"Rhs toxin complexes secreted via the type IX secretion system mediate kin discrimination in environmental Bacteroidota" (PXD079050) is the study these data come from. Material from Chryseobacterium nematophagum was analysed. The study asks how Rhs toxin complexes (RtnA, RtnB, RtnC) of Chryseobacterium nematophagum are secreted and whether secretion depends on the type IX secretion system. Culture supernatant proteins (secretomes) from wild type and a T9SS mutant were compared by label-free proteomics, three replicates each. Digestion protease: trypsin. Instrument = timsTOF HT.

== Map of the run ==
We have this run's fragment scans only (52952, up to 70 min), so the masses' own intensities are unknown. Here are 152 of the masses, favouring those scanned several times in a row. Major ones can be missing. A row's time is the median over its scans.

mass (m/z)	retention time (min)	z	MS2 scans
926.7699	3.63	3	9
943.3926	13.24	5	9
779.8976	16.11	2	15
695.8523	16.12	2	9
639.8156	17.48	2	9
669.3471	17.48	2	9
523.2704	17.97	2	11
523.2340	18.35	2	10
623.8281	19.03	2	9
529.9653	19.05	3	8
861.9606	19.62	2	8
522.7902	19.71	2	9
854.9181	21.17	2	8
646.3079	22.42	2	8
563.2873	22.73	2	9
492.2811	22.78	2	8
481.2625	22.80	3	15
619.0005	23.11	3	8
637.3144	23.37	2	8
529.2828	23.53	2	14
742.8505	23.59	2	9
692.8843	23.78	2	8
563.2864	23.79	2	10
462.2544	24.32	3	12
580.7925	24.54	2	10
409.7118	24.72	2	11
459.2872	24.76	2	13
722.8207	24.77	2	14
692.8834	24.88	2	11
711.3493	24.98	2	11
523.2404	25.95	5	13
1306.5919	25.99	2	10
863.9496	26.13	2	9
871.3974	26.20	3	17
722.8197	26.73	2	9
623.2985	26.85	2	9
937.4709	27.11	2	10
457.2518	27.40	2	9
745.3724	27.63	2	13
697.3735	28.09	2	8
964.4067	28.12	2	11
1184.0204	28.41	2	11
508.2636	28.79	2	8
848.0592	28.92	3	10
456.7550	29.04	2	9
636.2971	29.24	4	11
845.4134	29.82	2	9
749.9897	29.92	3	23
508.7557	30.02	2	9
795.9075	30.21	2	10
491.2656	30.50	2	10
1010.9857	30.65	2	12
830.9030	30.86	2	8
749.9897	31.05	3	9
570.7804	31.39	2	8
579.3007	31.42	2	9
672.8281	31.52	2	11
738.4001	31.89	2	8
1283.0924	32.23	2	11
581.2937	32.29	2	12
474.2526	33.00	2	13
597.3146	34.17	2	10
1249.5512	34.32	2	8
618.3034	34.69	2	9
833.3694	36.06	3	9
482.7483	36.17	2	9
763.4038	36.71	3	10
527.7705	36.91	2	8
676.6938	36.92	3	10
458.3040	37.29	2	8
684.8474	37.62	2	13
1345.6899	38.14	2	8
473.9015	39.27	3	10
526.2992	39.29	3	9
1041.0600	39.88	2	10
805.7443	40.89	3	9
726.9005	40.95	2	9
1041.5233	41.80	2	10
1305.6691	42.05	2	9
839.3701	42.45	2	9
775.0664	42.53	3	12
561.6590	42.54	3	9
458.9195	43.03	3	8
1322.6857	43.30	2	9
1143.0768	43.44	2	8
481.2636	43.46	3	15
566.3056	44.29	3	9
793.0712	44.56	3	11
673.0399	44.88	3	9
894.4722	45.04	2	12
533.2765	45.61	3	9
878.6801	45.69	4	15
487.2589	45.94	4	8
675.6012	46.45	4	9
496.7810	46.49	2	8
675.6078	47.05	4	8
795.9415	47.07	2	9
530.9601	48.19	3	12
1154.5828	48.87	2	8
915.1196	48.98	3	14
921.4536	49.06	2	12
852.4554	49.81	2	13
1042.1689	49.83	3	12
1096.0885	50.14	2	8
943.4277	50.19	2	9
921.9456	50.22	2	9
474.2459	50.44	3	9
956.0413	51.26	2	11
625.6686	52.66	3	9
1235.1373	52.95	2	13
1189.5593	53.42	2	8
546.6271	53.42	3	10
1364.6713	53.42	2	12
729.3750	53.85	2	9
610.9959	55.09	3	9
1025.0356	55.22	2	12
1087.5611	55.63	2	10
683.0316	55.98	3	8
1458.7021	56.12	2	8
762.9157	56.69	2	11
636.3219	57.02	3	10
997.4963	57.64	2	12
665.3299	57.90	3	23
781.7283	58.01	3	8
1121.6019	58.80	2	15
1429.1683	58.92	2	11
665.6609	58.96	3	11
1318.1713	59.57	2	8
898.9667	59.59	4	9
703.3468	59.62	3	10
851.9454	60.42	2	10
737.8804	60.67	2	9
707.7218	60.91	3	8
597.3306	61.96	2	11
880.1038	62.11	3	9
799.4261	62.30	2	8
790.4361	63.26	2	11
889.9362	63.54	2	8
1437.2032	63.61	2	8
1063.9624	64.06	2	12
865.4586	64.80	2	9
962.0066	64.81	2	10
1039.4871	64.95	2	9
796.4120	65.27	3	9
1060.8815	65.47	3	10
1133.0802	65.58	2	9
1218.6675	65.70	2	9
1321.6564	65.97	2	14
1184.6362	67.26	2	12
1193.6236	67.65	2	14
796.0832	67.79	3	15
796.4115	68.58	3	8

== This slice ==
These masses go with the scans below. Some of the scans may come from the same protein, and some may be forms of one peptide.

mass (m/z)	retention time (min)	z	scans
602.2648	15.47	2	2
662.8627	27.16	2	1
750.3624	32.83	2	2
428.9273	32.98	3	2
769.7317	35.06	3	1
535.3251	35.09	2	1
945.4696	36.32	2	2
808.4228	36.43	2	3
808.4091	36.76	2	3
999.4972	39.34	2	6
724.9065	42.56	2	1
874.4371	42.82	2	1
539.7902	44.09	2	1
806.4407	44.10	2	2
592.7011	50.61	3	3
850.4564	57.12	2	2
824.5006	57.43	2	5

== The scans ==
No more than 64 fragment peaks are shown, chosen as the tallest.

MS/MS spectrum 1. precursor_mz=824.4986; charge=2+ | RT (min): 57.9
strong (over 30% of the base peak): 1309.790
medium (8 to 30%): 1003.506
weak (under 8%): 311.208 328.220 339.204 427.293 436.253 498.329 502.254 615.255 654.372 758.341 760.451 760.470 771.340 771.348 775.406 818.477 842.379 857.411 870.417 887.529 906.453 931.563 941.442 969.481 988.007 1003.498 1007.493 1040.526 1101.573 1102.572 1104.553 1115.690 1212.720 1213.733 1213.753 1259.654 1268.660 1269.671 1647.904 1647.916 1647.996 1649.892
Proposed sequence: GAPIPPAILGPQLLYK
Confidence: 90%
Peak labels: y7+ 818.477, y8+ 931.563, y10+ 1115.690, y11+ 1212.720, y12+ 1309.790, y14++ 760.470, b4+ 339.204, b5+ 436.253, b10+ 887.529, a4+ 311.208, precursor+ 1647.996
Probable co-eluting peptide: TLIVAPQTAGC[Carbamidomethyl]VGVVPMQC[Carbamidomethyl]LQVK, 3+, precursor 823.78. Ions: b4+ 427.293, b5+ 498.329, y7+ 906.453, y8+ 1003.506, y9+ 1102.572, b13+ 1268.660

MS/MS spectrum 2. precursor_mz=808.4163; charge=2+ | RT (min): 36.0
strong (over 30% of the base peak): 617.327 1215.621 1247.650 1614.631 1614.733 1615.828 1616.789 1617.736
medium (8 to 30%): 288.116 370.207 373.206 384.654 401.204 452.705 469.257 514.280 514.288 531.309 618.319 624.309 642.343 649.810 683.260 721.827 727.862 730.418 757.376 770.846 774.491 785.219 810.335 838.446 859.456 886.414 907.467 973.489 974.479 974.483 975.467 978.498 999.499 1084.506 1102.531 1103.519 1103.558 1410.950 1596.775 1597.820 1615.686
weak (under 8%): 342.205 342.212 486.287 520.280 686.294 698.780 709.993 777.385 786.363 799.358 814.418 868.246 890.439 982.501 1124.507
Proposed sequence: TGEILQDEIPNTTGK
Confidence: 99%
Peak labels: y5+ 520.280, y6+ 617.327, y7+ 730.418, y8+ 859.456, y9+ 974.479, y10+ 1102.531, y11+ 1215.621, b3+ 288.116, b4+ 401.204, b5+ 514.288, b6+ 642.343, b7+ 757.376, b8+ 886.414, b9+ 999.499, y10-H2O+ 1084.506, a4+ 373.206, precursor+ 1615.828

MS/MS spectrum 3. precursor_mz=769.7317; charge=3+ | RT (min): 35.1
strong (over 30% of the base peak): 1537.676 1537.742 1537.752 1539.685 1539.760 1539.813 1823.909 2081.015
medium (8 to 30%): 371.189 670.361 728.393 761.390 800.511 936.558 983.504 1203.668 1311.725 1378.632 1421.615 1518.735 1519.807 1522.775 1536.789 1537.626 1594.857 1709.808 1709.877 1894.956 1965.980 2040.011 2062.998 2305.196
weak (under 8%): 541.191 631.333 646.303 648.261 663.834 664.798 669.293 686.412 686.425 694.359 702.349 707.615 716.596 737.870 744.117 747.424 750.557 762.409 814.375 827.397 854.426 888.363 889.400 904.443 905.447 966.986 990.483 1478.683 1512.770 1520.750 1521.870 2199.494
Proposed sequence: IIDAANDAANEC[Carbamidomethyl]LHISINKPK
Confidence: 90%
Peak labels: y6+ 686.425, y8+ 936.558, y13++ 762.409, y14+ 1594.857, y15+ 1709.877, y16+ 1823.909, y17+ 1894.956, y18+ 1965.980, y18++ 983.504, y19+ 2081.015, y19-H2O+ 2062.998

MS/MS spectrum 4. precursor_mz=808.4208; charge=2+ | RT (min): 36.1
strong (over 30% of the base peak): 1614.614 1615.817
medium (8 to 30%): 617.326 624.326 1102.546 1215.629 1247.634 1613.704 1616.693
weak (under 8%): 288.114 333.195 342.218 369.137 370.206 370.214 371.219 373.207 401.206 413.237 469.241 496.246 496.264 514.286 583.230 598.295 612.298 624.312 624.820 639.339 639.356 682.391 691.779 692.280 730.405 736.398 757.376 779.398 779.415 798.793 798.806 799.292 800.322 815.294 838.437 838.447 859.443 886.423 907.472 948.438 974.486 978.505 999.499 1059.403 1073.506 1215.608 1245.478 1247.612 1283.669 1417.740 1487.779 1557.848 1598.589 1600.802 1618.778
The same precursor as scan 2 and at about the same time. Shared peaks include scan 2's b8+, b9+, y6+, y7+, y8+, y9+, y10+ and y11+.
Proposed sequence: TGEILQDEIPNTTGK
Confidence: 99%
Peak labels: y6+ 617.326, y7+ 730.405, y8+ 859.443, y9+ 974.486, y10+ 1102.546, y11+ 1215.629, b3+ 288.114, b4+ 401.206, b5+ 514.286, b7+ 757.376, b8+ 886.423, b9+ 999.499, b6-H2O+ 624.326, a4+ 373.207, precursor+ 1615.817

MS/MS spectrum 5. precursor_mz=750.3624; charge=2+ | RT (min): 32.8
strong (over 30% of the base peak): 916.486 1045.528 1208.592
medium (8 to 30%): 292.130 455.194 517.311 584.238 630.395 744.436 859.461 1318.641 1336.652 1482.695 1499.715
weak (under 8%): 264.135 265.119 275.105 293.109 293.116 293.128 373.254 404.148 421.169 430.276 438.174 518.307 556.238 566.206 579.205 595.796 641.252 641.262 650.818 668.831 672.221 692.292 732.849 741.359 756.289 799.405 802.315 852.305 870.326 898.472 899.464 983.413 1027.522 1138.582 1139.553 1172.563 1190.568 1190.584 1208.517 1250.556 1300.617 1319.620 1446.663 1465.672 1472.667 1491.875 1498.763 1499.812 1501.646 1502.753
Proposed sequence: YQYEGDNISGVVR
Confidence: 99%
Peak labels: y3+ 373.254, y4+ 430.276, y5+ 517.311, y6+ 630.395, y7+ 744.436, y8+ 859.461, y9+ 916.486, y10+ 1045.528, y11+ 1208.592, y12+ 1336.652, y12++ 668.831, b2+ 292.130, b3+ 455.194, b4+ 584.238, b5+ 641.252, b6+ 756.289, b7+ 870.326, b8+ 983.413, y9-H2O+ 898.472, y9-NH3+ 899.464, y10-H2O+ 1027.522, y11-H2O+ 1190.584, y11-H2O++ 595.796, y12-H2O+ 1318.641, y12-NH3+ 1319.620, b2-NH3+ 275.105, b7-H2O+ 852.305, b11-H2O+ 1208.517, a2+ 264.135, a4+ 556.238, precursor-H2O++ 741.359, precursor+ 1499.715, int(YE-CO) 265.119, int(YE) 293.116, int(QYE) 421.169

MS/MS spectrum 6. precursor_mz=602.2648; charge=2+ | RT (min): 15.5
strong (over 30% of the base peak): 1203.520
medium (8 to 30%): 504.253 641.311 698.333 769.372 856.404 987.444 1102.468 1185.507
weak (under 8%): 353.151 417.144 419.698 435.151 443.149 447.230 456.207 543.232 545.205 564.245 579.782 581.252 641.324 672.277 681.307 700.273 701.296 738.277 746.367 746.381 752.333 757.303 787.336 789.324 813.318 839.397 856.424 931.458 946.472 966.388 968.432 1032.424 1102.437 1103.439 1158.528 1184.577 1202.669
Proposed sequence: TDMSAGHGGASGR
Confidence: 99%
Peak labels: y5+ 447.230, y6+ 504.253, y7+ 641.311, y8+ 698.333, y9+ 769.372, y10+ 856.404, y11+ 987.444, y12+ 1102.468, b4+ 435.151, b7+ 700.273, y8-NH3+ 681.307, y10-H2O++ 419.698, b4-H2O+ 417.144, b6-H2O+ 545.205, a7+ 672.277, precursor+ 1203.520

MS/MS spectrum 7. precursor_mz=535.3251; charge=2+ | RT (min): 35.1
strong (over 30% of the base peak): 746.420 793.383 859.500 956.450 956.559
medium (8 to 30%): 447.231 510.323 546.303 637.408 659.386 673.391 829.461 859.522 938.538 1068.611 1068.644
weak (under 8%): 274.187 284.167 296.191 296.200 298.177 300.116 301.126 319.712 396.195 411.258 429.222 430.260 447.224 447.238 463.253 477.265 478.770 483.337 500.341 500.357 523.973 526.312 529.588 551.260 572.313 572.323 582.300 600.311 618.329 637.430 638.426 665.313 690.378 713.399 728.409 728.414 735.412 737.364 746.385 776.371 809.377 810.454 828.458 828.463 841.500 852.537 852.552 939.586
Proposed sequence: IPISLVYHK
Confidence: 99%
Peak labels: y2+ 284.167, y3+ 447.238, y4+ 546.303, y5+ 659.386, y6+ 746.420, y7+ 859.500, y7++ 430.260, y8+ 956.559, b4+ 411.258, y3-H2O+ 429.222, y6-H2O+ 728.409, y7-H2O+ 841.500, y8-H2O+ 938.538, precursor-H2O++ 526.312, int(PIS) 298.177, int(SLVY) 463.253, int(PISLVY) 673.391

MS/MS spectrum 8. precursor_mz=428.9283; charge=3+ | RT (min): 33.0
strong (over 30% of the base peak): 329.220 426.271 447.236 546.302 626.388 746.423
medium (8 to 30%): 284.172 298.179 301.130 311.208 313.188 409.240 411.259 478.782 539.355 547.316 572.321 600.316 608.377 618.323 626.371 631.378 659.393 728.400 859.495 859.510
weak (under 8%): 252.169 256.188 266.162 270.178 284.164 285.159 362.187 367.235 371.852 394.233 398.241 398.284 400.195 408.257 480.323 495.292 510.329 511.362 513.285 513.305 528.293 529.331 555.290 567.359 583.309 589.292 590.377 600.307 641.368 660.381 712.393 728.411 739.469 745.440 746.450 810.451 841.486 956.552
Compared with scan 7, this peptide measures about 215.13 Da heavier. The peaks in common include scan 7's y2+, y3+, y4+, y5+, y6+, y7+ and y8+. Moved by the same mass: scan 7's b4+ to 626.388 (b6+ here).
Proposed sequence: SKIPISLVYHK
Confidence: 99%
Peak labels: y2+ 284.172, y3+ 447.236, y4+ 546.302, y5+ 659.393, y6+ 746.423, y7+ 859.510, y8+ 956.552, y8++ 478.782, b3+ 329.220, b4+ 426.271, b5+ 539.355, b5++ 270.178, b6+ 626.388, b7+ 739.469, y2-H2O+ 266.162, y4-H2O+ 528.293, y6-H2O+ 728.411, y7-H2O+ 841.486, y10-H2O++ 590.377, b3-H2O+ 311.208, b4-H2O+ 408.257, b4-NH3+ 409.240, b6-H2O+ 608.377, b8-NH3++ 411.259, a5+ 511.362, int(PIS) 298.179, int(YH) 301.130, int(VYH) 400.195, int(PISLV) 510.329, int(LVYH) 513.285

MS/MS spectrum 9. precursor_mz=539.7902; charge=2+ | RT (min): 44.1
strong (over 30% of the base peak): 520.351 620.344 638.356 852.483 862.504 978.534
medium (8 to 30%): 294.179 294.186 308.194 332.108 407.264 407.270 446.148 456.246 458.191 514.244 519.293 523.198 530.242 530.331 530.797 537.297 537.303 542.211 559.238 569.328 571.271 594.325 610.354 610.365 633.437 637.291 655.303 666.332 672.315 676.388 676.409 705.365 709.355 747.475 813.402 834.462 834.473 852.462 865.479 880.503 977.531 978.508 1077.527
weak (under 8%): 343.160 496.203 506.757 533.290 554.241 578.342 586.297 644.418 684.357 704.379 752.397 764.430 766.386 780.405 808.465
Proposed sequence: TDDNILIFK
Confidence: 99%
Peak labels: y2+ 294.179, y3+ 407.264, y4+ 520.351, y5+ 633.437, y6+ 747.475, y7+ 862.504, y8+ 977.531, b3+ 332.108, b4+ 446.148, b5+ 559.238, b6+ 672.315, b5-NH3+ 542.211, b6-NH3+ 655.303, precursor-H2O++ 530.797, int(DNI) 343.160, int(DNIL) 456.246, int(DDNI) 458.191

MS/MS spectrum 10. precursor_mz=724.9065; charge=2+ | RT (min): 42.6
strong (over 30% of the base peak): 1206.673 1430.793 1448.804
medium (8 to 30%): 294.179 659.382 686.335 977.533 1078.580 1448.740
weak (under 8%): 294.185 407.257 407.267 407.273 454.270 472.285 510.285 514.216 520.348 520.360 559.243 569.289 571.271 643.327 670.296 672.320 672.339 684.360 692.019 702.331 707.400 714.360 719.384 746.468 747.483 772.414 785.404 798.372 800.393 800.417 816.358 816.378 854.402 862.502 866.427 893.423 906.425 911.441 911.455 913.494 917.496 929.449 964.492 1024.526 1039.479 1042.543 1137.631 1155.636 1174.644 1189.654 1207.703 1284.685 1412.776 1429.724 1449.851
Against scan 9, the neutral mass is about 370.23 Da heavier. Shared peaks include that scan's y2+, y3+, y4+, y6+, y7+ and y8+. Shifted by that mass: that scan's b3+ to 702.331 (b6+ here), b4+ to 816.378 (b7+ here), b5+ to 929.449 (b8+ here), b6+ to 1042.543 (b9+ here).
Proposed sequence: ELKTDDNILIFK
Confidence: 99%
Peak labels: y2+ 294.179, y3+ 407.267, y4+ 520.348, y6+ 747.483, y7+ 862.502, y8+ 977.533, y9+ 1078.580, y10+ 1206.673, b4+ 472.285, b6+ 702.331, b7+ 816.378, b8+ 929.449, b9+ 1042.543, b10+ 1155.636, y10-NH3+ 1189.654, b4-H2O+ 454.270, b5-H2O+ 569.289, b7-H2O+ 798.372, b8-H2O+ 911.441, b9-H2O+ 1024.526, b10-H2O+ 1137.631, b11-H2O+ 1284.685, b11-NH3++ 643.327, precursor+ 1448.804

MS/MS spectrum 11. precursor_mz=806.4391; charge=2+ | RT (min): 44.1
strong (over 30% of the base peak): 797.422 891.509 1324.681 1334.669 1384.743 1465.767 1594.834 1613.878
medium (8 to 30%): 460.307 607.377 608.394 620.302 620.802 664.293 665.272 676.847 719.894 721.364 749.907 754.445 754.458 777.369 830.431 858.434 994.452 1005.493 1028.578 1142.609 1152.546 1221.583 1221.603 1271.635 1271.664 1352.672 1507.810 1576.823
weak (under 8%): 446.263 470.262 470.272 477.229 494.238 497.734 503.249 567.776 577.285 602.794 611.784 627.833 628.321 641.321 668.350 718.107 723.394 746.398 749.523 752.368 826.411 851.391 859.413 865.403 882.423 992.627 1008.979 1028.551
Proposed sequence: NILENHHFFSLIK
Confidence: 99%
Peak labels: y4+ 460.307, y5+ 607.377, y6+ 754.445, y7+ 891.509, y7++ 446.263, y8+ 1028.578, y9+ 1142.609, y10+ 1271.664, y11+ 1384.743, b4+ 470.262, b6+ 721.364, b7+ 858.434, b8+ 1005.493, b8++ 503.249, b9+ 1152.546, b10++ 620.302, b11+ 1352.672, b11++ 676.847, b12+ 1465.767, b8-H2O++ 494.238, b9-H2O++ 567.776, b10-H2O+ 1221.583, b10-NH3++ 611.784, b11-H2O+ 1334.669, a7+ 830.431, a11+ 1324.681, precursor-H2O++ 797.422, b10++ isotope 620.802

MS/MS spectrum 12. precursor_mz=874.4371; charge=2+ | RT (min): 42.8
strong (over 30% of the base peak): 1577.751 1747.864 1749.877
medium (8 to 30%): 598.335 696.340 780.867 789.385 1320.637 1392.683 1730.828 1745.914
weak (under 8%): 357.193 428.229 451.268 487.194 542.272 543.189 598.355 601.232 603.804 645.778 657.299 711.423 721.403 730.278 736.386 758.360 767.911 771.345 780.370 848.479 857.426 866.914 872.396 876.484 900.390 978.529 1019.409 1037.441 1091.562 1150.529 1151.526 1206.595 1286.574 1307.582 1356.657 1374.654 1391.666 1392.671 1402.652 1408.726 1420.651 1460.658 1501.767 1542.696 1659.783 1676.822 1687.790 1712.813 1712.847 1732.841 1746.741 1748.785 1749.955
Proposed sequence: AVWANDNEHIFYIR
Confidence: 99%
Peak labels: y3+ 451.268, y4+ 598.335, y5+ 711.423, y6+ 848.479, y8+ 1091.562, y9+ 1206.595, y9++ 603.804, y10+ 1320.637, y11+ 1391.666, y11++ 696.340, y12+ 1577.751, y12++ 789.385, y13+ 1676.822, b3+ 357.193, b4+ 428.229, b5+ 542.272, b6+ 657.299, b7+ 771.345, b8+ 900.390, b9+ 1037.441, b10+ 1150.529, b12+ 1460.658, y11-NH3+ 1374.654, y12-H2O++ 780.370, y12-NH3++ 780.867, y13-NH3+ 1659.783, a8+ 872.396, precursor+ 1747.864, int(WAND) 487.194, y11+ isotope 1392.671

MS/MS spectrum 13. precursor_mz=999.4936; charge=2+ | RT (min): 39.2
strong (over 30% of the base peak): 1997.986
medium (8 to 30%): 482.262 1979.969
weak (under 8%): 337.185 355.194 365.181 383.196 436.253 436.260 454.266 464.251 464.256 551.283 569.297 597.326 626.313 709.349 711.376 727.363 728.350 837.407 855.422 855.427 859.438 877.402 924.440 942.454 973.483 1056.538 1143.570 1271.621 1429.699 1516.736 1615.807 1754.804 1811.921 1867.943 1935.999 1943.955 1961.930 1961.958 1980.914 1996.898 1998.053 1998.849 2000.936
Proposed sequence: EGPVVSGTQSPFTNYSVTK
Confidence: 99%
Peak labels: y5+ 597.326, y9+ 1056.538, y10+ 1143.570, y11+ 1271.621, y13+ 1429.699, y14+ 1516.736, y15+ 1615.807, y17+ 1811.921, b4+ 383.196, b5+ 482.262, b6+ 569.297, b7+ 626.313, b8+ 727.363, b9+ 855.422, b10+ 942.454, b4-H2O+ 365.181, b5-H2O+ 464.251, b6-H2O+ 551.283, b8-H2O+ 709.349, b9-H2O+ 837.407, b10-H2O+ 924.440, a5+ 454.266, precursor+ 1997.986

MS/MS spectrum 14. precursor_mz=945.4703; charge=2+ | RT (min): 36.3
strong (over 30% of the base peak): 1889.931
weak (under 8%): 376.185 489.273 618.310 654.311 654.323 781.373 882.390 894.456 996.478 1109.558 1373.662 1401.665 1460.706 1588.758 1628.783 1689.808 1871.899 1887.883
Proposed sequence: TVTQSHDNILYEIDNK
Confidence: 99%
Peak labels: y3+ 376.185, y4+ 489.273, y5+ 618.310, y6+ 781.373, y7+ 894.456, y11+ 1373.662, y12+ 1460.706, y13+ 1588.758, y14+ 1689.808, b6+ 654.323, b9+ 996.478, b10+ 1109.558, b12+ 1401.665, precursor+ 1889.931

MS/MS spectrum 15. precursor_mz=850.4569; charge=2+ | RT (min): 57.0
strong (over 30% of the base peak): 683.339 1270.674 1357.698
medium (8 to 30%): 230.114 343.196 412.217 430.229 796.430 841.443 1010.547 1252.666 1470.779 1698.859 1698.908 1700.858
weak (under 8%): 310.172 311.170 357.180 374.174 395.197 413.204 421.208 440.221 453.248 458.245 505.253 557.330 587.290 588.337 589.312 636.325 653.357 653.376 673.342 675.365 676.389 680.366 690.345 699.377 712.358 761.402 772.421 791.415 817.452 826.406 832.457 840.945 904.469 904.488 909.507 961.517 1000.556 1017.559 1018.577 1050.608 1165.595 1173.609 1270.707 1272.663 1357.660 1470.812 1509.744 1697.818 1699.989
Proposed sequence: TQISPYTLLPFEYK
Confidence: 99%
Peak labels: y2+ 310.172, y5+ 683.339, y6+ 796.430, y7+ 909.507, y8+ 1010.547, y9+ 1173.609, y10+ 1270.674, y11+ 1357.698, y12+ 1470.779, b2+ 230.114, b3+ 343.196, b4+ 430.229, b6+ 690.345, b8+ 904.469, b9+ 1017.559, y3-H2O+ 421.208, y10-H2O+ 1252.666, y13-NH3++ 791.415, b4-H2O+ 412.217, b4-NH3+ 413.204, precursor-H2O++ 841.443, int(PYTLL) 588.337

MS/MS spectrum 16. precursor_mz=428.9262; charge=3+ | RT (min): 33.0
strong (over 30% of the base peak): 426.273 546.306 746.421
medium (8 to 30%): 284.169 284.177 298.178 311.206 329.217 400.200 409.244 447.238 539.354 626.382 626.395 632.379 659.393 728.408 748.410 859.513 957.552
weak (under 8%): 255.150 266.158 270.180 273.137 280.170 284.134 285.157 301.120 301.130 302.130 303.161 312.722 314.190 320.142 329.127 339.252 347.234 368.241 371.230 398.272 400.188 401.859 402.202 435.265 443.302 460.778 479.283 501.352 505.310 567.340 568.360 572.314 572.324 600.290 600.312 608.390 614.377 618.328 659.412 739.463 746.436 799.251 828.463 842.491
The same precursor as scan 8 and at about the same time. Shared peaks include that scan's b6+, b7+, y2+, y3+, y4+, y5+, y6+ and y7+.
Proposed sequence: SKIPISLVYHK
Confidence: 99%
Peak labels: y2+ 284.169, y3+ 447.238, y4+ 546.306, y5+ 659.393, y6+ 746.421, y7+ 859.513, b3+ 329.217, b4+ 426.273, b5+ 539.354, b5++ 270.180, b6+ 626.382, b7+ 739.463, y6-H2O+ 728.408, y7-NH3+ 842.491, b3-H2O+ 311.206, b4-NH3+ 409.244, int(YH-CO) 273.137, int(PIS) 298.178, int(YH) 301.130, int(VYH) 400.200

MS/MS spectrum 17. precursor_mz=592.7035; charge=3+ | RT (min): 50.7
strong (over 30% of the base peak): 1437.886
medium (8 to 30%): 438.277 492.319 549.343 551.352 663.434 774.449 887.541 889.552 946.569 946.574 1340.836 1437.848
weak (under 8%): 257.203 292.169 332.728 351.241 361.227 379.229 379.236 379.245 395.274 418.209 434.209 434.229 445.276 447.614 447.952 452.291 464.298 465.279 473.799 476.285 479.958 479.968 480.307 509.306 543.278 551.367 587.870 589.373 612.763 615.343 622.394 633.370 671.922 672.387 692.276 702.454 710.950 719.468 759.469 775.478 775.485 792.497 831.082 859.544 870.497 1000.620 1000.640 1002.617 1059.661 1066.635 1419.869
Relative to scan 1, this peptide measures about 128.11 Da heavier. Recurring here: scan 1's b10+. Shifted by that mass: that scan's y7+ to 946.574 (y8+ here), y8+ to 1059.661 (y9+ here), y11+ to 1340.836 (y12+ here), y12+ to 1437.886 (y13+ here).
Proposed sequence: GAPIPPAILGPQLLYKK
Confidence: 99%
Peak labels: y3+ 438.277, y4+ 551.352, y5++ 332.728, y6+ 792.497, y7+ 889.552, y7++ 445.276, y8+ 946.574, y9+ 1059.661, y11++ 622.394, y12+ 1340.836, y13+ 1437.886, b10+ 887.541, y6-NH3+ 775.478, y8-NH3++ 465.279, a10+ 859.544, int(APIP) 379.236, int(PQLL) 452.291, int(PIPPA) 476.285, int(PPAIL) 492.319, int(PPAILG) 549.343, int(PIPPAI) 589.373

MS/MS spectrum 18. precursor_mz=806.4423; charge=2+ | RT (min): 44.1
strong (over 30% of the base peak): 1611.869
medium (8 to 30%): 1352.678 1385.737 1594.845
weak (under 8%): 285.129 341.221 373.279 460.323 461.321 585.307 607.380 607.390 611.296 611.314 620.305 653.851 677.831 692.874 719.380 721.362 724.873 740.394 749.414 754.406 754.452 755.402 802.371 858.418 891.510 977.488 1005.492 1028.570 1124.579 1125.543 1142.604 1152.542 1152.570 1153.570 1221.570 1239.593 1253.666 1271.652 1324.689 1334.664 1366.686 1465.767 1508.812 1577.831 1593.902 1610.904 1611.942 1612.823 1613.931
Same precursor as scan 11 and at about the same time. Recurring here: scan 11's b11+, b12+, y5+, y6+, y7+, y8+, y9+ and y10+.
Proposed sequence: NILENHHFFSLIK
Confidence: 99%
Peak labels: y3+ 373.279, y5+ 607.380, y6+ 754.452, y7+ 891.510, y8+ 1028.570, y9+ 1142.604, y10+ 1271.652, y11++ 692.874, y12++ 749.414, b3+ 341.221, b6+ 721.362, b7+ 858.418, b8+ 1005.492, b9+ 1152.570, b10+ 1239.593, b10++ 620.305, b11+ 1352.678, b12+ 1465.767, y10-H2O+ 1253.666, b10-H2O+ 1221.570, b10-H2O++ 611.296, b11-H2O+ 1334.664, b12-NH3++ 724.873, a11+ 1324.689, precursor+ 1611.869

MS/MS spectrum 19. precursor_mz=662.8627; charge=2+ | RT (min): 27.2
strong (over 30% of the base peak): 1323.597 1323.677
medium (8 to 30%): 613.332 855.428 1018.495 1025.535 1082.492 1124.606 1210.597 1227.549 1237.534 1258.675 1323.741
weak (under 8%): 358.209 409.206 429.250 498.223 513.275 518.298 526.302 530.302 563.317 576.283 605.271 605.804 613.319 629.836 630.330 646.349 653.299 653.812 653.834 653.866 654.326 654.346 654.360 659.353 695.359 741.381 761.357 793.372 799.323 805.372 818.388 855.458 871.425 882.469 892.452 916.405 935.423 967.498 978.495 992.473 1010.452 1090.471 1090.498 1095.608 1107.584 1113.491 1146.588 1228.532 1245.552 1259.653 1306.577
Proposed sequence: TVVGLNQSPAPNK
Confidence: 99%
Peak labels: y3+ 358.209, y4+ 429.250, y5+ 526.302, y6+ 613.332, y7+ 741.381, y8+ 855.428, y10+ 1025.535, y10++ 513.275, y11+ 1124.606, y11-NH3+ 1107.584, b7-NH3+ 695.359, precursor-H2O++ 653.866, precursor-NH3++ 654.346
Probable co-eluting peptide: IKFEM[Oxidation]EQNLR, 2+, precursor 662.33. Ions: b4+ 518.298, y4+ 530.302, y7+ 935.423, y8+ 1082.492, y9+ 1210.597

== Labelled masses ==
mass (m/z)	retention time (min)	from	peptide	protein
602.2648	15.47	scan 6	TDMSAGHGGASGR	Proline-specific endopeptidase (A0A3M7LFX3)
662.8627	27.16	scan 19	TVVGLNQSPAPNK	Histidine kinase (A0A3M7LBM3)
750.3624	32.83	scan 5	YQYEGDNISGVVR	Uncharacterized protein (A0A3M7LFZ5)
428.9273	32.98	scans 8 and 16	SKIPISLVYHK	Proline-specific endopeptidase (A0A3M7LFX3)
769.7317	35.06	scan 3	IIDAANDAANEC[Carbamidomethyl]LHISINKPK	Histidine kinase (A0A3M7LBM3)
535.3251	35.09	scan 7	IPISLVYHK	Proline-specific endopeptidase (A0A3M7LFX3)
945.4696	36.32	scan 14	TVTQSHDNILYEIDNK	Histidine kinase (A0A3M7LBM3)
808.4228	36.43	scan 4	TGEILQDEIPNTTGK	Proline-specific endopeptidase (A0A3M7LFX3)
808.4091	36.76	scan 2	TGEILQDEIPNTTGK	Proline-specific endopeptidase (A0A3M7LFX3)
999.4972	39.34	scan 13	EGPVVSGTQSPFTNYSVTK	Uncharacterized protein (A0A3M7LFZ5)
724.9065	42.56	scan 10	ELKTDDNILIFK	Proline-specific endopeptidase (A0A3M7LFX3)
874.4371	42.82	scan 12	AVWANDNEHIFYIR	Proline-specific endopeptidase (A0A3M7LFX3)
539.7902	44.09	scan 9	TDDNILIFK	Proline-specific endopeptidase (A0A3M7LFX3)
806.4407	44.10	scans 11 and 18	NILENHHFFSLIK	Histidine kinase (A0A3M7LBM3)
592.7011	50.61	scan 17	GAPIPPAILGPQLLYKK	Uncharacterized protein (A0A3M7LFZ5)
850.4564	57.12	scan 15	TQISPYTLLPFEYK	Uncharacterized protein (A0A3M7LFZ5)
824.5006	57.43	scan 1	GAPIPPAILGPQLLYK	Uncharacterized protein (A0A3M7LFZ5)

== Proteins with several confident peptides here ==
- Scans 1, 5, 13, 15 and 17: 5 peptides of Uncharacterized protein (D1632_03385, A0A3M7LFZ5). These scans cover residues 135-151, 174-205 and 231-244 of its 309 residues.
- Scans 2, 4, 6, 7, 8, 9, 10, 12 and 16: 7 peptides of Proline-specific endopeptidase (D1632_03080, A0A3M7LFX3). These scans cover residues 159-187, 429-439 and 636-660 of its 683 residues.
- Scans 3, 11, 14, 18 and 19: 4 peptides of Histidine kinase (D1632_08240, A0A3M7LBM3). These scans cover residues 37-49, 162-174, 203-218 and 291-311 of its 380 residues.